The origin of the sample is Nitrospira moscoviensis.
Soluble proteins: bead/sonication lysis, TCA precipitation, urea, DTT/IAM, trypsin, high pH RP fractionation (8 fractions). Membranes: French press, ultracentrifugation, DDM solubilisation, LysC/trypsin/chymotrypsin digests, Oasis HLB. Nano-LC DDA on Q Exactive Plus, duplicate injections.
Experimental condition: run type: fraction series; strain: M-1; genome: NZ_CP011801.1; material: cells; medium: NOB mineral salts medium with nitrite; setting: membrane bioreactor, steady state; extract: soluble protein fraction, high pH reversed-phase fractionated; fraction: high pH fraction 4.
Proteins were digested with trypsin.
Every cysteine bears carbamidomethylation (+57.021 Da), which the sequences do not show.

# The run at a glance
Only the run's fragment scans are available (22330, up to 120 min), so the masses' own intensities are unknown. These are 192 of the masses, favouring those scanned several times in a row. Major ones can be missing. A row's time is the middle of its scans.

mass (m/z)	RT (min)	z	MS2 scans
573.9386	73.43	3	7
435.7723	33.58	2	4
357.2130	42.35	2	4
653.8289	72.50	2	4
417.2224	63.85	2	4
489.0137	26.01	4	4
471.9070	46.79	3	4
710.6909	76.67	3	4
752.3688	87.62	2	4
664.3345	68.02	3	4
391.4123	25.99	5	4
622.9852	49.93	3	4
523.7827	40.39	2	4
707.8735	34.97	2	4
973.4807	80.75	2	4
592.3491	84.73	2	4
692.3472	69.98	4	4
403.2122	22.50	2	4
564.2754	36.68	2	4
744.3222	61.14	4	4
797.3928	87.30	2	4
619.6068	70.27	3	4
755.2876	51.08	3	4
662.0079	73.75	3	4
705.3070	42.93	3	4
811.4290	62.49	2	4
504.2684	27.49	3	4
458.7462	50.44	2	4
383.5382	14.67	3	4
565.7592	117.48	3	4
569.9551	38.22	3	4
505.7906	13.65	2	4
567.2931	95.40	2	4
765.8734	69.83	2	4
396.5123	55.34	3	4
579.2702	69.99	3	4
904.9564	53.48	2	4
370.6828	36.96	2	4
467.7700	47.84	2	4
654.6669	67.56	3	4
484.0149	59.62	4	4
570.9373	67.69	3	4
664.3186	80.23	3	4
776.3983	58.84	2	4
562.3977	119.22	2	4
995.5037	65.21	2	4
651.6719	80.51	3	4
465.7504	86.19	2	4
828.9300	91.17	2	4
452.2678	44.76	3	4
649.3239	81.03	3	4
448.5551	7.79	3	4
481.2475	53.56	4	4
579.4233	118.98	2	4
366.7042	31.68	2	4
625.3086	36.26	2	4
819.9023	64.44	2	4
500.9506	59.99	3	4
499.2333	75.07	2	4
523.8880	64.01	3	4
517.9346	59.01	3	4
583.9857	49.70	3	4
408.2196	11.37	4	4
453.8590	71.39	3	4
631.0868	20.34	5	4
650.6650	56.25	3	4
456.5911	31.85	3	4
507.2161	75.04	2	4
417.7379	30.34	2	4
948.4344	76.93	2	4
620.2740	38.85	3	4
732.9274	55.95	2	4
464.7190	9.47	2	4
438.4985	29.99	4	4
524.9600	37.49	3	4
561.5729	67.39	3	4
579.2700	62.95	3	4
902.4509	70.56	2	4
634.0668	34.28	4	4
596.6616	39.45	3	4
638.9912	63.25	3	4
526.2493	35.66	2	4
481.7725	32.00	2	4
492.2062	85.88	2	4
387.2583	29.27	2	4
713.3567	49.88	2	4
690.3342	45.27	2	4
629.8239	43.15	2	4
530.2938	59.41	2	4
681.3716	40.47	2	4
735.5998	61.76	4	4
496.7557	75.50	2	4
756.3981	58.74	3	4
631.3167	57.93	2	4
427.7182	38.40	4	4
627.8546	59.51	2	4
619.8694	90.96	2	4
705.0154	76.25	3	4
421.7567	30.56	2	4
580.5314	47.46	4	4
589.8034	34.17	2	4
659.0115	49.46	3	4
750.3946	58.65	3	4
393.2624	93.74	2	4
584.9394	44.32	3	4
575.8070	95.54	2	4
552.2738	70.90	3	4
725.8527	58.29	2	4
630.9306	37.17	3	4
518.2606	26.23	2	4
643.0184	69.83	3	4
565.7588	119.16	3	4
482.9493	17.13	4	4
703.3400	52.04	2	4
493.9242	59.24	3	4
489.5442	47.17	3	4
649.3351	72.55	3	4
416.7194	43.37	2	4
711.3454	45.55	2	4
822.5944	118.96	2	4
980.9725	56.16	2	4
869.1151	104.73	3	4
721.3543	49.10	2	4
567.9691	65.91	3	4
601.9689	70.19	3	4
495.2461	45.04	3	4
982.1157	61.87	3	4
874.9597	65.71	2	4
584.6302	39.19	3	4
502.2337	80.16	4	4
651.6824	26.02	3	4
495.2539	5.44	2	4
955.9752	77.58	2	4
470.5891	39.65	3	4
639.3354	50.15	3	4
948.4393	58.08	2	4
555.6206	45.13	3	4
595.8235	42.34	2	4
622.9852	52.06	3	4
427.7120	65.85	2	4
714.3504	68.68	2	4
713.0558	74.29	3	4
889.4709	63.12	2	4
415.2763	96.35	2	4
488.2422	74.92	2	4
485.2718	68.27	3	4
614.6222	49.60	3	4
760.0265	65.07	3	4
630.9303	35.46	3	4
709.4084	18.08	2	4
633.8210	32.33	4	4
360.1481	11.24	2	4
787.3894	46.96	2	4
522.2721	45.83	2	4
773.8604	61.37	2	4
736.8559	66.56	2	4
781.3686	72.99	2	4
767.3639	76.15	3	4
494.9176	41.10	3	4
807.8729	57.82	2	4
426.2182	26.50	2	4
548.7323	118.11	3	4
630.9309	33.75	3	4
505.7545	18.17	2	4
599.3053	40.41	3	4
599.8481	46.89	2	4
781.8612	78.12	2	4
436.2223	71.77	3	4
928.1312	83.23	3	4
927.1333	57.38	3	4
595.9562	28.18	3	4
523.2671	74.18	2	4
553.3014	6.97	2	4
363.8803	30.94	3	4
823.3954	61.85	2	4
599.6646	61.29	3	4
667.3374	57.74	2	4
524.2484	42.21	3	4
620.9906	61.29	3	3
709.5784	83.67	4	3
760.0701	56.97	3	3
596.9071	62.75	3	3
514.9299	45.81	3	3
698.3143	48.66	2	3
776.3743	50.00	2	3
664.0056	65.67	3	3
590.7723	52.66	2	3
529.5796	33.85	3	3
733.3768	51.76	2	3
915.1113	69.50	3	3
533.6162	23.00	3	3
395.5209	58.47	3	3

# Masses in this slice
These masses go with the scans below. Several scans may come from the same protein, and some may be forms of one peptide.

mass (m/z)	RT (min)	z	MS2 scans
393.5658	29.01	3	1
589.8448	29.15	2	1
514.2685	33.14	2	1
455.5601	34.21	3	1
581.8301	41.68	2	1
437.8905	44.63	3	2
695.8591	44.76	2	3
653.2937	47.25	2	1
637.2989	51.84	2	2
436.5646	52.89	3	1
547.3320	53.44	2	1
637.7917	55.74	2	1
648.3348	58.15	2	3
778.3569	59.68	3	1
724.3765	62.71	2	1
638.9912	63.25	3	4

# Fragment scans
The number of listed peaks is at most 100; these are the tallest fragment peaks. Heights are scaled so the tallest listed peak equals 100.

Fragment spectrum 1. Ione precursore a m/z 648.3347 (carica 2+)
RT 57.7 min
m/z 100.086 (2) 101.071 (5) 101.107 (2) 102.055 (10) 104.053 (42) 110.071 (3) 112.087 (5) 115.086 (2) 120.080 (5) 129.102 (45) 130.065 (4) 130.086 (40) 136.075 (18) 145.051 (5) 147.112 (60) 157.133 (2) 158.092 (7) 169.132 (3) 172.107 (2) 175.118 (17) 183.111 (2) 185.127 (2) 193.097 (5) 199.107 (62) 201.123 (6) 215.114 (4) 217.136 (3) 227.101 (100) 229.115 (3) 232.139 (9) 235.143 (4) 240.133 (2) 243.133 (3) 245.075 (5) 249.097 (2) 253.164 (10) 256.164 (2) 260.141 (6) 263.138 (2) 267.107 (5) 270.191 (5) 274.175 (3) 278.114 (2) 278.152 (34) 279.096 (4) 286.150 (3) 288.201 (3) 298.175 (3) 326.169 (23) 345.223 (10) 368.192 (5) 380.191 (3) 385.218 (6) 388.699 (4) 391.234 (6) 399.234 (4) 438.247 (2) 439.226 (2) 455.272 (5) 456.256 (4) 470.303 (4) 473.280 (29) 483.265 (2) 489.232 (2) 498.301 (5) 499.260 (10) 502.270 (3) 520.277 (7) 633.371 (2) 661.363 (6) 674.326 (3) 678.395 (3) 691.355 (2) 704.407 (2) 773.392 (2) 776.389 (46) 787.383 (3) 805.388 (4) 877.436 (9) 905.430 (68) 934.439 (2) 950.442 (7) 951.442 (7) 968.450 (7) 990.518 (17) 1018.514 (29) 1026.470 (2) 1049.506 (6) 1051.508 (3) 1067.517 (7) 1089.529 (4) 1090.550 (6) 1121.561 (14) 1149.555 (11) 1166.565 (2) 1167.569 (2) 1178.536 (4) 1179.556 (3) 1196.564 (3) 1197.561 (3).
Peptide candidates:
#1 IRDIYDELMK, probability 0.99
Ion assignments: y1 (147.11), y2 (278.15), y3 (391.23), y4 (520.28), y8 (1026.47), b2 (270.19), b3 (385.22), b4 (498.30), b5 (661.36), b6 (776.39), b6^2+ (388.70), b7 (905.43), b8 (1018.51), b9 (1149.56), y1-H2O (129.10), y1-NH3 (130.09), y2-H2O (260.14), y4-H2O (502.27), b2-NH3 (253.16), b3-NH3 (368.19), a4 (470.30), a5 (633.37), a7 (877.44), a8 (990.52), a9 (1121.56), internal-DI-CO (201.12), internal-DI (229.12), internal-EL (243.13), internal-DE (245.08), internal-YD (279.10), imm K (101.11), imm E (102.06), imm M (104.05), imm R-NH3 (112.09), imm Y (136.08)

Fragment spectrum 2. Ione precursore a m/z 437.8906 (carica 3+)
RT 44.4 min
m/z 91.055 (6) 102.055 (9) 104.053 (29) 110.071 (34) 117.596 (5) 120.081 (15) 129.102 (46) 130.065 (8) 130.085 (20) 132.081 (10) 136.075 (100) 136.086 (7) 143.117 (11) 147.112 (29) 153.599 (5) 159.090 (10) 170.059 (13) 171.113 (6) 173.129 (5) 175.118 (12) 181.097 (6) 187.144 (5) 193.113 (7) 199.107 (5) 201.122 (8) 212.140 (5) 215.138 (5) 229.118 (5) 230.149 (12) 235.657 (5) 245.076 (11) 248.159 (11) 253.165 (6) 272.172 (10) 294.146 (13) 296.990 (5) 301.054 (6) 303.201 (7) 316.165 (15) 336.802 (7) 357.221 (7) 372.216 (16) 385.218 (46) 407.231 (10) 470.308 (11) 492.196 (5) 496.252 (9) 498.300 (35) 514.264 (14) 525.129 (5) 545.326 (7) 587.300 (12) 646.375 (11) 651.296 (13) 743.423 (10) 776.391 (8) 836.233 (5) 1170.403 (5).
Against scan 1, the neutral mass is about 16.00 Da heavier. Shared peaks include that scan's b3, b4, b6 and y1. Moved by the same mass: scan 1's y2 to 294.15, y3 to 407.23.
Peptide candidates:
#1 IRDIYDELM(ox)K, probability 0.99
Ion assignments: y1 (147.11), y2 (294.15), y3 (407.23), y5 (651.30), b3 (385.22), b3^2+ (193.11), b4 (498.30), b6 (776.39), y1-H2O (129.10), y1-NH3 (130.09), y2-CH4SO (230.15), y5-CH4SO (587.30), b2-NH3 (253.17), a3 (357.22), a4 (470.31), internal-DI-CO (201.12), internal-DI (229.12), internal-DE (245.08), imm E (102.06), imm M (104.05), imm Y (136.08)

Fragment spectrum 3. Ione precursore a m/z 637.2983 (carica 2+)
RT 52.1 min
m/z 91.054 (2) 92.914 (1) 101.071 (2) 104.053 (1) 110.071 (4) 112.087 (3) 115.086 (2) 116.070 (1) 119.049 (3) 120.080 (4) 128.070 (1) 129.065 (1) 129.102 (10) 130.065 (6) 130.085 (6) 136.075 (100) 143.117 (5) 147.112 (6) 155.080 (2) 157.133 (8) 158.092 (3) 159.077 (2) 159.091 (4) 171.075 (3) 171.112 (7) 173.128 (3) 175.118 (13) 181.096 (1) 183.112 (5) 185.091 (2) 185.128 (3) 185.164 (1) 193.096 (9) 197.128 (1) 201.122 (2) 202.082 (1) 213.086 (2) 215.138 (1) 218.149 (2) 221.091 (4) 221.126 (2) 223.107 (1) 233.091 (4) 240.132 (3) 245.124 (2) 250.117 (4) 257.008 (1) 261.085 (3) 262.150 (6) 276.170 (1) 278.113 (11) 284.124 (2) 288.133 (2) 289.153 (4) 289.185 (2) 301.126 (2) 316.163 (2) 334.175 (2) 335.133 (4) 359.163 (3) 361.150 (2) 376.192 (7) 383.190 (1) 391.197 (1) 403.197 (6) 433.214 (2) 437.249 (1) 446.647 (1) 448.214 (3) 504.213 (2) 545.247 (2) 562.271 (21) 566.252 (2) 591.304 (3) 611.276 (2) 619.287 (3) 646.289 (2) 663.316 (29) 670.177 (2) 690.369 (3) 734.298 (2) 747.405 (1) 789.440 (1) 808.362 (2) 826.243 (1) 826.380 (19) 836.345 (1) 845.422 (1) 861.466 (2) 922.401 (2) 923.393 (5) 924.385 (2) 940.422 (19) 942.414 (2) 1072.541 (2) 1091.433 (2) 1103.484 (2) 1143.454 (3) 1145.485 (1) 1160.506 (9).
Peptide candidates:
#1 LGYNYTWNSR, probability 0.99
Ion assignments: y1 (175.12), y2 (262.15), y3 (376.19), y4 (562.27), y5 (663.32), y6 (826.38), y7 (940.42), y8 (1103.48), y9 (1160.51), b2 (171.11), b3 (334.18), b4 (448.21), b5 (611.28), y1-NH3 (158.09), y2-NH3 (245.12), y3-NH3 (359.16), y4-NH3 (545.25), y5-NH3 (646.29), y6-H2O (808.36), y7-NH3 (923.39), b3-H2O (316.16), a2 (143.12), internal-GY-CO (193.10), internal-NS (202.08), internal-GY (221.09), internal-YN-CO (250.12), internal-YN (278.11), internal-TW (288.13), internal-WN (301.13), internal-GYN (335.13), imm R-NH3 (112.09), imm Y (136.08), imm W (159.09)

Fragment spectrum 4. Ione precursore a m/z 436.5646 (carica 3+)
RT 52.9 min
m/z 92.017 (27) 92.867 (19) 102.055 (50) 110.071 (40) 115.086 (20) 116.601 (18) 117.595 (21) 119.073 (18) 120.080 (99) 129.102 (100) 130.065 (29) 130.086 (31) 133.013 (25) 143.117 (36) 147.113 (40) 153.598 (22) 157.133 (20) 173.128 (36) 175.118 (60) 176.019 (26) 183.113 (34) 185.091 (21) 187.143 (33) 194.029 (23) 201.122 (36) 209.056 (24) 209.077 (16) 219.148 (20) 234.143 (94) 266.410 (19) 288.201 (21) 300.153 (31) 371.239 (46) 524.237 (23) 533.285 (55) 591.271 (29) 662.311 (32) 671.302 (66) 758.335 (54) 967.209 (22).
Peptide candidates:
#1 KFADEALDALSK, probability 0.90
Ion assignments: y1 (147.11), y2 (234.14), y5 (533.29), b5 (591.27), b6 (662.31), y1-H2O (129.10), y1-NH3 (130.09), y4-NH3^2+ (201.12), internal-ALD (300.15), imm E (102.06), imm F (120.08)

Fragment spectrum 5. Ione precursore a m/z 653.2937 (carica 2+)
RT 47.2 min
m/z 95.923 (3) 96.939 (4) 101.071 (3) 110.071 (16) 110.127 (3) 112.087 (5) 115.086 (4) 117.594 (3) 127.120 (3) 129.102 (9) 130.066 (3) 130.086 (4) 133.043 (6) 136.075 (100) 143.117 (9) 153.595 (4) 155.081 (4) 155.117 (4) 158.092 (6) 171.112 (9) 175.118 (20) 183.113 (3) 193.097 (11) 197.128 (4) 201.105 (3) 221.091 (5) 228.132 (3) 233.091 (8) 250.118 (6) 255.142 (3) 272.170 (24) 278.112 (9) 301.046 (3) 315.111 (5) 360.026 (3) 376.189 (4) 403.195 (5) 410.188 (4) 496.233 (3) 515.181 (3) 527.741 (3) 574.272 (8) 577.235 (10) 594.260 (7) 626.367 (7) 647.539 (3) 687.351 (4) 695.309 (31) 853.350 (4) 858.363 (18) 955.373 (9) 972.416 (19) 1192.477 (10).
Compared with scan 3, the neutral mass is about 31.99 Da heavier. Recurring here: scan 3's b2, y1 and y3. Shifted by that mass: scan 3's y4 to 594.26, y5 to 695.31, y6 to 858.36, y7 to 972.42.
Peptide candidates:
#1 LGYNYTW(diox)NSR, probability 0.90
Ion assignments: y1 (175.12), y3 (376.19), y4 (594.26), y5 (695.31), y6 (858.36), y7 (972.42), b2 (171.11), y1-NH3 (158.09), y4-NH3 (577.24), a2 (143.12), internal-GY-CO (193.10), internal-GY (221.09), internal-YN-CO (250.12), internal-YN (278.11), imm R-NH3 (112.09), imm Y (136.08)

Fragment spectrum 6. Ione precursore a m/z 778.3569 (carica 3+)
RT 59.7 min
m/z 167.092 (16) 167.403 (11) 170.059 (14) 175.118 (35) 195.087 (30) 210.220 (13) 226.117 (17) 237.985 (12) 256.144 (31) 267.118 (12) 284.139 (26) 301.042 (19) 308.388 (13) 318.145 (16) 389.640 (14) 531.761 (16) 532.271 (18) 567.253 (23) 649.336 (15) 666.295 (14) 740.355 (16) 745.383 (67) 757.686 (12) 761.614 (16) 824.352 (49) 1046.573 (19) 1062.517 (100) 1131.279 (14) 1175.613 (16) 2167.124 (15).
Peptide candidates:
#1 GHVSADEQPWYPGYPEGSSLR as its M+1 isotope, probability 0.90
Ion assignments: y1 (175.12), y7 (745.38), y10 (1062.52), y10^2+ (531.76), b2 (195.09), b6 (567.25), b8 (824.35), a2 (167.09), internal-QP (226.12), internal-PW-CO (256.14), internal-PW (284.14), internal-YPG (318.15)

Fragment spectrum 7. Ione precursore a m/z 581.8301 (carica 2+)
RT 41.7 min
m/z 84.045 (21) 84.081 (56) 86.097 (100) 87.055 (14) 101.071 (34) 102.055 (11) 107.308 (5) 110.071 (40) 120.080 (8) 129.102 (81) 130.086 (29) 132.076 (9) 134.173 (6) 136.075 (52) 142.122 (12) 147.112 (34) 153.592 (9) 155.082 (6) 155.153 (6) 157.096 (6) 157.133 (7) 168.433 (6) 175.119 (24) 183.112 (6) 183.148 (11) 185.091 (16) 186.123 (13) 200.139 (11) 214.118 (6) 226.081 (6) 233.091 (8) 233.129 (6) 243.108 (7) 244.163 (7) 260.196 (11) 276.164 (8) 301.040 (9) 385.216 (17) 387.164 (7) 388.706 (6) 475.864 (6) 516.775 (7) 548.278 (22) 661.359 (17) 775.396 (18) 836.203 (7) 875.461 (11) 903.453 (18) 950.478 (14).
Peptide candidates:
#1 RLDYLNQLK, probability 0.99
Ion assignments: y1 (147.11), y2 (260.20), b3 (385.22), b4 (548.28), b5 (661.36), b6 (775.40), b7 (903.45), y1-H2O (129.10), y1-NH3 (130.09), y7-H2O (875.46), imm Q-NH3 (84.05), imm K-NH3 (84.08), imm L/I (86.10), imm N (87.06), imm Q (101.07), imm Y (136.08)

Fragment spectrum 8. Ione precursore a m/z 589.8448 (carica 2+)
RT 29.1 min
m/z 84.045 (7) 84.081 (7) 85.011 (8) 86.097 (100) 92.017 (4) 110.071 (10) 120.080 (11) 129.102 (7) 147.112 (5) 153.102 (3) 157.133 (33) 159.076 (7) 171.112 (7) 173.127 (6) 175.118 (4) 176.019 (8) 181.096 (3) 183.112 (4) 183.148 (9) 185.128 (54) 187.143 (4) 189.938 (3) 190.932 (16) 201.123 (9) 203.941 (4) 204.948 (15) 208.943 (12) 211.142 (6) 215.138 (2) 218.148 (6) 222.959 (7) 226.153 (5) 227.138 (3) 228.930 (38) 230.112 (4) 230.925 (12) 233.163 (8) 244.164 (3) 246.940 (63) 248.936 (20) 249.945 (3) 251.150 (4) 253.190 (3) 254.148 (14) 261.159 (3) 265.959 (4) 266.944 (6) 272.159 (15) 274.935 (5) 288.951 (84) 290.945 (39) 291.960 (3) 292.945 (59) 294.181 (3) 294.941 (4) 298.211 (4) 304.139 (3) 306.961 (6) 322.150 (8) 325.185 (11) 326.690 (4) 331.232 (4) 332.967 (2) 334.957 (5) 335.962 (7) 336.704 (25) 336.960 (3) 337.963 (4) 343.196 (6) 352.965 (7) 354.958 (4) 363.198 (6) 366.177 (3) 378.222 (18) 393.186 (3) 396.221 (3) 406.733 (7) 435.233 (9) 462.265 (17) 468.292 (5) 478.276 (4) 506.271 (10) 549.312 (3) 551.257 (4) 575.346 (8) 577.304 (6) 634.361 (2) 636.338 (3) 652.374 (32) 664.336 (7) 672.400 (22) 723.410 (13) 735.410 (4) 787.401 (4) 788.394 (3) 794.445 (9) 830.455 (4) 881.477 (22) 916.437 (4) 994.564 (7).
Peptide candidates:
#1 LALSAAPSHIAK, probability 0.99
Ion assignments: y1 (147.11), y2 (218.15), y3 (331.23), y4 (468.29), y6 (652.37), y6^2+ (326.69), y7 (723.41), y8 (794.45), y9 (881.48), y10 (994.56), b2 (185.13), b3 (298.21), y1-H2O (129.10), y2-NH3 (201.12), y6-H2O (634.36), b9-H2O (830.46), a2 (157.13), internal-SAA (230.11), internal-ALS-H2O (254.15), internal-ALS (272.16), internal-PSH-H2O (304.14), internal-PSH (322.15), internal-ALSA (343.20), internal-APSH (393.19), internal-PSHI (435.23), internal-PSHIA (506.27), imm K-NH3 (84.08), imm L/I (86.10), imm H (110.07)

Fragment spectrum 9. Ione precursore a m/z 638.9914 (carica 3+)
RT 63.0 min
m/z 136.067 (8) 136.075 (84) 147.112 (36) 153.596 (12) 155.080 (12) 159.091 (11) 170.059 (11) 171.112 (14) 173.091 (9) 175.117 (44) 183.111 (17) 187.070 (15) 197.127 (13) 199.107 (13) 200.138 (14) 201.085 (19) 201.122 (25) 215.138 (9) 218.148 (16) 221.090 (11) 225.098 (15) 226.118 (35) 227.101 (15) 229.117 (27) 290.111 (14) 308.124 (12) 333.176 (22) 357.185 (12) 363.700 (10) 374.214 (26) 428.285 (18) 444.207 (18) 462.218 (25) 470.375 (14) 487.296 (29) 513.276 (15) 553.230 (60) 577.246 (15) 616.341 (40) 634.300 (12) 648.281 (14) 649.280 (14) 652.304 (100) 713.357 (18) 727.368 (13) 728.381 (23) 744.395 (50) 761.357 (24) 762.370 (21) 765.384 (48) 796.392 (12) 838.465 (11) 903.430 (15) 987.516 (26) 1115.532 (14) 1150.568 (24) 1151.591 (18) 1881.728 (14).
Peptide candidates:
#1 SHAEQVIYGSVQEIAQR, probability 0.99
Ion assignments: y1 (175.12), y3 (374.21), y4 (487.30), y5 (616.34), y6 (744.40), y9 (987.52), y10 (1150.57), b2 (225.10), b5 (553.23), b6 (652.30), b7 (765.38), y3-NH3 (357.19), y6-NH3 (727.37), y6-H2O^2+ (363.70), b6-H2O (634.30), b14-H2O^2+ (762.37), internal-AE-CO (173.09), internal-AE (201.09), internal-YG (221.09), internal-YGS-H2O (290.11), internal-YGS (308.12), internal-SVQE (444.21), imm Y (136.08)
Probable co-eluting peptide: LDFSSM(ox)TPQQLADEGEK [z=3] - y1 (147.11), b2 (229.12), y3 (333.18), y4 (462.22), y5 (577.25), y6 (648.28)

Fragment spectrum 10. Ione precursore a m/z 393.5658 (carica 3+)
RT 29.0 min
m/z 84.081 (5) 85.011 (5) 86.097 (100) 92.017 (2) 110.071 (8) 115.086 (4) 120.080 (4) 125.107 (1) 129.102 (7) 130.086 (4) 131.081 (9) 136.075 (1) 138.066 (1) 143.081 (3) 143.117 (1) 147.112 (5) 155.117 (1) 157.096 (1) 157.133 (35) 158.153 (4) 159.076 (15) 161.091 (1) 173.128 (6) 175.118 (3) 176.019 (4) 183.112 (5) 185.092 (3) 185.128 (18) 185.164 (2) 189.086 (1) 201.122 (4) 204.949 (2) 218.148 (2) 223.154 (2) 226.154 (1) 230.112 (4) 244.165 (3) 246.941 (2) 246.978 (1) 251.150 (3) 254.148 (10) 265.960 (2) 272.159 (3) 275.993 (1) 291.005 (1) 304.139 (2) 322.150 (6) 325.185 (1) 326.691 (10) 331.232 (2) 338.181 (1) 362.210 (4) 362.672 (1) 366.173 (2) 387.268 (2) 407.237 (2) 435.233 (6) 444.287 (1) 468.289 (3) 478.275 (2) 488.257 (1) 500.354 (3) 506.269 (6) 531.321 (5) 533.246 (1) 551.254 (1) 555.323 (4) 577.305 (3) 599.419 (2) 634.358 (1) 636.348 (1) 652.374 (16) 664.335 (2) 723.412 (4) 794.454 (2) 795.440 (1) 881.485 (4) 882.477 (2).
Same neutral mass as scan 8, at another charge and at about the same time. Recurring here: scan 8's y2, y3, y4, y6, y6^2+, y7, y8 and y9.
Peptide candidates:
#1 LALSAAPSHIAK, probability 0.99
Ion assignments: y1 (147.11), y2 (218.15), y3 (331.23), y4 (468.29), y5 (555.32), y6 (652.37), y6^2+ (326.69), y7 (723.41), y7^2+ (362.21), y8 (794.45), y9 (881.49), b2 (185.13), y1-H2O (129.10), y1-NH3 (130.09), y2-NH3 (201.12), a2 (157.13), internal-AA-CO (115.09), internal-SA-CO (131.08), internal-AA (143.08), internal-PS-CO (157.10), internal-SA (159.08), internal-PS (185.09), internal-HI-CO (223.15), internal-SAA (230.11), internal-HI (251.15), internal-ALS-H2O (254.15), internal-ALS (272.16), internal-PSH-H2O (304.14), internal-PSH (322.15), internal-SHI (338.18), internal-PSHI (435.23), internal-PSHIA (506.27), imm K-NH3 (84.08), imm L/I (86.10), imm H (110.07)

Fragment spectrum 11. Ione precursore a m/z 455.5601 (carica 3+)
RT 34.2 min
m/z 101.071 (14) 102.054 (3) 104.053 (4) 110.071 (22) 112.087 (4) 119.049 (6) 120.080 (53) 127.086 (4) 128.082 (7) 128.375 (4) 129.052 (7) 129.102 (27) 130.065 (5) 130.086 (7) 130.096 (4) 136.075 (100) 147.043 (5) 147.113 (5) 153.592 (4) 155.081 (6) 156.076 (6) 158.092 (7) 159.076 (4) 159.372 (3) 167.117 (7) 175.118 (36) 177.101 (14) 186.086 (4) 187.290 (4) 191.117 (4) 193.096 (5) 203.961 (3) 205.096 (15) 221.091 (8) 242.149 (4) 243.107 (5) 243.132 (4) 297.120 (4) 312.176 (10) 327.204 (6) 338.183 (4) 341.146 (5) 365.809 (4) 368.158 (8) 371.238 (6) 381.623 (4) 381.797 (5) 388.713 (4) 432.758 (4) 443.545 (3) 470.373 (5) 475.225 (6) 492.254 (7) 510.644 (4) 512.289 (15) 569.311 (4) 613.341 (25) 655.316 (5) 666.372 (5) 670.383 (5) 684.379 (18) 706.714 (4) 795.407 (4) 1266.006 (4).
Peptide candidates:
#1 YGFANQATSIHR, probability 0.99
Ion assignments: y1 (175.12), y2 (312.18), y4 (512.29), y5 (613.34), y6 (684.38), b2 (221.09), b3 (368.16), y1-NH3 (158.09), y6-H2O (666.37), y7-NH3 (795.41), a2 (193.10), internal-GF-CO (177.10), internal-AN (186.09), internal-GF (205.10), internal-NQ (243.11), internal-SIH (338.18), imm Q (101.07), imm H (110.07), imm R-NH3 (112.09), imm F (120.08), imm Y (136.08)

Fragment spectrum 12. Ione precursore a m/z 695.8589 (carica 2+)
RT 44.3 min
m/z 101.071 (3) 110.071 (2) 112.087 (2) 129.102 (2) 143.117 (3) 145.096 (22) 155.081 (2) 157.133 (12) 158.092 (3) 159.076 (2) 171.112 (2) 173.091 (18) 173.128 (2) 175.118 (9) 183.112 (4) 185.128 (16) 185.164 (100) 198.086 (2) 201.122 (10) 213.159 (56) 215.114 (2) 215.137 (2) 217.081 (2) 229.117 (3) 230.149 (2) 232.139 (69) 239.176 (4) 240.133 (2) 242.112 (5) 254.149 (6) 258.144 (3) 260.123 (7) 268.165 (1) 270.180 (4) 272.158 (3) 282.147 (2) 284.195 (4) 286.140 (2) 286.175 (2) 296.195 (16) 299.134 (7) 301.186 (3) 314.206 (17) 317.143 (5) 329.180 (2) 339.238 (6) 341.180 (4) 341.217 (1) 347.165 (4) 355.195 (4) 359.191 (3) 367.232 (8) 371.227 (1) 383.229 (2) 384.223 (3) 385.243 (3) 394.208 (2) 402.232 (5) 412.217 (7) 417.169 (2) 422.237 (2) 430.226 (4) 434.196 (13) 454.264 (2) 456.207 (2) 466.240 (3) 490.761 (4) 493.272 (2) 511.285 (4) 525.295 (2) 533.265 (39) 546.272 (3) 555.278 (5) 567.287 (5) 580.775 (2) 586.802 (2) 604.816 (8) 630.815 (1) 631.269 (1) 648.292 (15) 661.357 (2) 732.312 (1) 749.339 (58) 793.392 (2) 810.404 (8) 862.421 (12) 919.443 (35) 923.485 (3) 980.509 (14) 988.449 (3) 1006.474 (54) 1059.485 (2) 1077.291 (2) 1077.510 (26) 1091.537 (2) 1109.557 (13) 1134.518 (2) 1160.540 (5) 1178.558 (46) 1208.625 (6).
Peptide candidates:
#1 LVTASGITDVSDGR, probability 0.99
Ion assignments: y1 (175.12), y2 (232.14), y3 (347.17), y4 (434.20), y5 (533.27), y6 (648.29), y7 (749.34), y8 (862.42), y9 (919.44), y10 (1006.47), y11 (1077.51), y12 (1178.56), b2 (213.16), b3 (314.21), b4 (385.24), y1-NH3 (158.09), y2-NH3 (215.11), y4-NH3 (417.17), y6-NH3 (631.27), y7-NH3 (732.31), y12-H2O (1160.54), y12-H2O^2+ (580.78), b3-H2O (296.20), b4-H2O (367.23), b5-H2O (454.26), b6-H2O (511.29), a2 (185.16), internal-GI-CO (143.12), internal-TA-CO (145.10), internal-TA-H2O (155.08), internal-AS (159.08), internal-GI (171.11), internal-TA (173.09), internal-VT-CO (173.13), internal-VT-H2O (183.11), internal-VT (201.12), internal-IT (215.14), internal-TD (217.08), internal-SGI-H2O (240.13), internal-TAS-H2O (242.11), internal-VTA-H2O (254.15), internal-SGI (258.14), internal-TAS (260.12), internal-VTA (272.16), internal-TASG (317.14), internal-ASGI (329.18), internal-VTAS (359.19), imm R-NH3 (112.09)

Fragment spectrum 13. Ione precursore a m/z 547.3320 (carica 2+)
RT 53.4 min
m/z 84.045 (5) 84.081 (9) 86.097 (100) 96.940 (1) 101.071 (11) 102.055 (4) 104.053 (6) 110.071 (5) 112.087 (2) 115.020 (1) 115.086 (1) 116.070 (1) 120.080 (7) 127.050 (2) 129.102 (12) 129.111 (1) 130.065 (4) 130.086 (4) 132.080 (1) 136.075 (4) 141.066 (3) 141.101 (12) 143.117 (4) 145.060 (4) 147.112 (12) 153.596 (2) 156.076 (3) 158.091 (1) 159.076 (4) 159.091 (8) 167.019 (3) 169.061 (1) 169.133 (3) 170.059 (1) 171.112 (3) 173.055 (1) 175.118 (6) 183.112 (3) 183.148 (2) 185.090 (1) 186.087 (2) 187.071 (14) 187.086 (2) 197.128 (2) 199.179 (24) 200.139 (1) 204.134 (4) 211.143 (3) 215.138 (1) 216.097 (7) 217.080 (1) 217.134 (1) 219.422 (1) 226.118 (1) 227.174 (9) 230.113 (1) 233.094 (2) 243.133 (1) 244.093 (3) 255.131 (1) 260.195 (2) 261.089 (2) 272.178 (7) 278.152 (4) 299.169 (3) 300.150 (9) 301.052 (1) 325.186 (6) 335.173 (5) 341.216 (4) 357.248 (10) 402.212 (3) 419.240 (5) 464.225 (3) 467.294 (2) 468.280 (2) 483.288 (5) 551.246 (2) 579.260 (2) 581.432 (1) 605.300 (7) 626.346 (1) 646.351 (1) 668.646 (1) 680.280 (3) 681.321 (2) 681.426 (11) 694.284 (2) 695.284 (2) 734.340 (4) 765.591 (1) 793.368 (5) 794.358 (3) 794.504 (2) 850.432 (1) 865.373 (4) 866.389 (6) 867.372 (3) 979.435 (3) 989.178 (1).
Peptide candidates:
#1 GELLPVQPLK, probability 0.99
Ion assignments: y1 (147.11), y2 (260.20), y3 (357.25), y6 (681.43), y6^2+ (341.22), y7 (794.50), b2 (187.07), b3 (300.15), y1-H2O (129.10), y1-NH3 (130.09), y4-H2O (467.29), y4-NH3 (468.28), b2-H2O (169.06), a2 (159.08), internal-PVQ (325.19), imm E-H2O (84.05), imm K-NH3 (84.08), imm L/I (86.10), imm Q (101.07), imm E (102.06)

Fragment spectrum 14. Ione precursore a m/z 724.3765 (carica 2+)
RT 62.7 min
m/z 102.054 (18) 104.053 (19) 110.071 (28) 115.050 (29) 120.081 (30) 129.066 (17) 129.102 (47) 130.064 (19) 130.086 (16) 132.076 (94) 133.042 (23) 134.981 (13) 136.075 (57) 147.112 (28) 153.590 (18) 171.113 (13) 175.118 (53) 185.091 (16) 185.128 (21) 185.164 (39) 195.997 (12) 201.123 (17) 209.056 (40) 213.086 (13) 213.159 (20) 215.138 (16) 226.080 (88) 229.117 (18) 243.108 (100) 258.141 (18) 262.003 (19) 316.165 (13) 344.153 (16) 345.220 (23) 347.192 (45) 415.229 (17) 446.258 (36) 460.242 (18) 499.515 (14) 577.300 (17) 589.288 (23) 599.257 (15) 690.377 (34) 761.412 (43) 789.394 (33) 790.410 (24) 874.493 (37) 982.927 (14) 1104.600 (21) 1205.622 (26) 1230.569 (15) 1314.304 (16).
Peptide candidates:
#1 NQTTELALMVAEK, probability 0.99
Ion assignments: y1 (147.11), y3 (347.19), y4 (446.26), y5 (577.30), y6 (690.38), y7 (761.41), y8 (874.49), y10 (1104.60), y11 (1205.62), b2 (243.11), b3 (344.15), y1-H2O (129.10), y1-NH3 (130.09), y2-H2O (258.14), b2-NH3 (226.08), a3 (316.17), imm E (102.05), imm M (104.05)

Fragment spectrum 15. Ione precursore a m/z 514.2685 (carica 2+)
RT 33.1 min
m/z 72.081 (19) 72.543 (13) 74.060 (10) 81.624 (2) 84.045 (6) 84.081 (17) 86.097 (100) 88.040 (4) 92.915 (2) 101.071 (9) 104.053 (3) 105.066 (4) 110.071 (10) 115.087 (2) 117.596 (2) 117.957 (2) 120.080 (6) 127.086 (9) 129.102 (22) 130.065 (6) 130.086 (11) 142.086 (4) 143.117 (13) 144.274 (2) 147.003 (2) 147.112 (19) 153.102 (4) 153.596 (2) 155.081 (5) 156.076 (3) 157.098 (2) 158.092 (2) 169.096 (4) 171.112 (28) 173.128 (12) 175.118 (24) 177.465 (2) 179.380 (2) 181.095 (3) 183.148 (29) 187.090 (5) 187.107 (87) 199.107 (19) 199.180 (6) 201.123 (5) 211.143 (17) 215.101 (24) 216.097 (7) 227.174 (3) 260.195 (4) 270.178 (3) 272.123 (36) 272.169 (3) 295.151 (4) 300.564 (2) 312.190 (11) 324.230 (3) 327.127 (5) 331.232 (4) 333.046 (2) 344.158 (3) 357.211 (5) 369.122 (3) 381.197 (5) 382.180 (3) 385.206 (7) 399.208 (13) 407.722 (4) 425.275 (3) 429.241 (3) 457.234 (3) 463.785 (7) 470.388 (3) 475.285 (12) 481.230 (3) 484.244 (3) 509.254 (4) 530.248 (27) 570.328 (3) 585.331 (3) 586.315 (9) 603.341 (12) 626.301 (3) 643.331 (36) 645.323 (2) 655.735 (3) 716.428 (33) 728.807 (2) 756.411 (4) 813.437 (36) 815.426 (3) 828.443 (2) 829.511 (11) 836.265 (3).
Peptide candidates:
#1 DVGLIMSHR, probability 0.99
Ion assignments: y1 (175.12), y3 (399.21), y4 (530.25), y5 (643.33), y6 (756.41), y7 (813.44), b2 (215.10), b3 (272.12), b4 (385.21), y1-NH3 (158.09), y2-NH3 (295.15), y3-H2O (381.20), y3-NH3 (382.18), y5-NH3 (626.30), a1 (88.04), a2 (187.11), a4 (357.21), internal-VG-CO (129.10), internal-GL-CO (143.12), internal-VG (157.10), internal-GL (171.11), internal-LI-CO (199.18), internal-LI (227.17), internal-VGL (270.18), imm V (72.08), imm L/I (86.10), imm M (104.05), imm H (110.07)
Probable co-eluting peptide: TPIIQGSALK [z=2] - y1 (147.11), b2 (199.11), y2 (260.20), b3 (312.19), y3 (331.23), b4 (425.28), y5 (475.29), y6 (603.34), y7 (716.43), y8 (829.51)

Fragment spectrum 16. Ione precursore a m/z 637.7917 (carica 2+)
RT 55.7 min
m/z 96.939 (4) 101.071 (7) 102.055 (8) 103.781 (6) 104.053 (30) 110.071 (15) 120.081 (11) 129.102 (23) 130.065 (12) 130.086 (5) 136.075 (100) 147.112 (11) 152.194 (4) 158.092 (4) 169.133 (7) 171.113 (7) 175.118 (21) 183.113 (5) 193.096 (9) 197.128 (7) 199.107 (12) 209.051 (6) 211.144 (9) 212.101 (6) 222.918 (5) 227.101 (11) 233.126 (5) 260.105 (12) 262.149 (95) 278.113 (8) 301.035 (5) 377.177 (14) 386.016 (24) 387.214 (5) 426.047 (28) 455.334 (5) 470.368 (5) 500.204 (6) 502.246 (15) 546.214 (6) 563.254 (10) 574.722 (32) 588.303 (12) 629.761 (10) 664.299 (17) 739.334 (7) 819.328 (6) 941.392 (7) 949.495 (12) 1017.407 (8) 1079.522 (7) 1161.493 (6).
Against scan 3, this peptide measures about 0.99 Da heavier. Recurring here: scan 3's b2, y1 and y2. Moved by the same mass: scan 3's y3 to 377.18, y4 to 563.25, y5 to 664.30, y9 to 1161.49.
Peptide candidates:
#1 LGYNYTWN(deam)SR, probability 0.99
Ion assignments: y1 (175.12), y2 (262.15), y3 (377.18), y4 (563.25), y5 (664.30), y9 (1161.49), b2 (171.11), y1-NH3 (158.09), imm Y (136.08)

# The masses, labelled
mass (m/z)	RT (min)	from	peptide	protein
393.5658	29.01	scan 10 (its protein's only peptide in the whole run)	LALSAAPSHIAK	Lipoprotein (A0A0K2GBS1) (rests on one peptide)
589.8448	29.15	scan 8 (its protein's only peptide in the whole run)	LALSAAPSHIAK	Lipoprotein (A0A0K2GBS1) (rests on one peptide)
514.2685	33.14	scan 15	DVGLIMSHR	Putative Cytochrome c-type protein (A0A0K2GGJ9)
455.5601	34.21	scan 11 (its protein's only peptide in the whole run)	YGFANQATSIHR	Type-5 uracil-DNA glycosylase (A0A0K2G8C0) (rests on one peptide)
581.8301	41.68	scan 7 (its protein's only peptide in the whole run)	RLDYLNQLK	Farnesyl-diphosphate farnesyltransferase (A0A0K2G9E9) (rests on one peptide)
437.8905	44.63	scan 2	IRDIYDELM(ox)K	prcB
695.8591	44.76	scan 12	LVTASGITDVSDGR	prcB
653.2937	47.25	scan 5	LGYNYTW(diox)NSR	rpsC
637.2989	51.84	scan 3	LGYNYTWNSR	rpsC
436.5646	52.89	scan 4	KFADEALDALSK	atpF
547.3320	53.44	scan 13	GELLPVQPLK	rpsC
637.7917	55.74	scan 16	LGYNYTWN(deam)SR	rpsC
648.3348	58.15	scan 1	IRDIYDELMK	prcB
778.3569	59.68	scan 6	GHVSADEQPWYPGYPEGSSLR as its M+1 isotope	Putative Cytochrome c-type protein (A0A0K2GGJ9)
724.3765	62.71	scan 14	NQTTELALMVAEK	atpF
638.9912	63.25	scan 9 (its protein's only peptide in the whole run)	SHAEQVIYGSVQEIAQR	htpX (rests on one peptide)

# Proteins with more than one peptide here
- Scans 1, 2 and 12: 2 peptides of Proteasome subunit beta (prcB, A0A0K2GG69). These scans cover residues 245-268 of its 275 residues.
- Scans 3, 5, 13 and 16: 2 peptides of Small ribosomal subunit protein uS3 (rpsC, A0A0K2G9M2). These scans cover residues 12-21 and 204-213 of its 223 residues.
- Scans 4 and 14: 2 peptides of ATP synthase subunit b (atpF, A0A0K2GI75). These scans cover residues 128-140 and 153-164 of its 168 residues.
- Scans 6 and 15: 2 peptides of Putative Cytochrome c-type protein (NITMOv2_3674, A0A0K2GGJ9). These scans cover residues 128-136 and 174-194 of its 236 residues.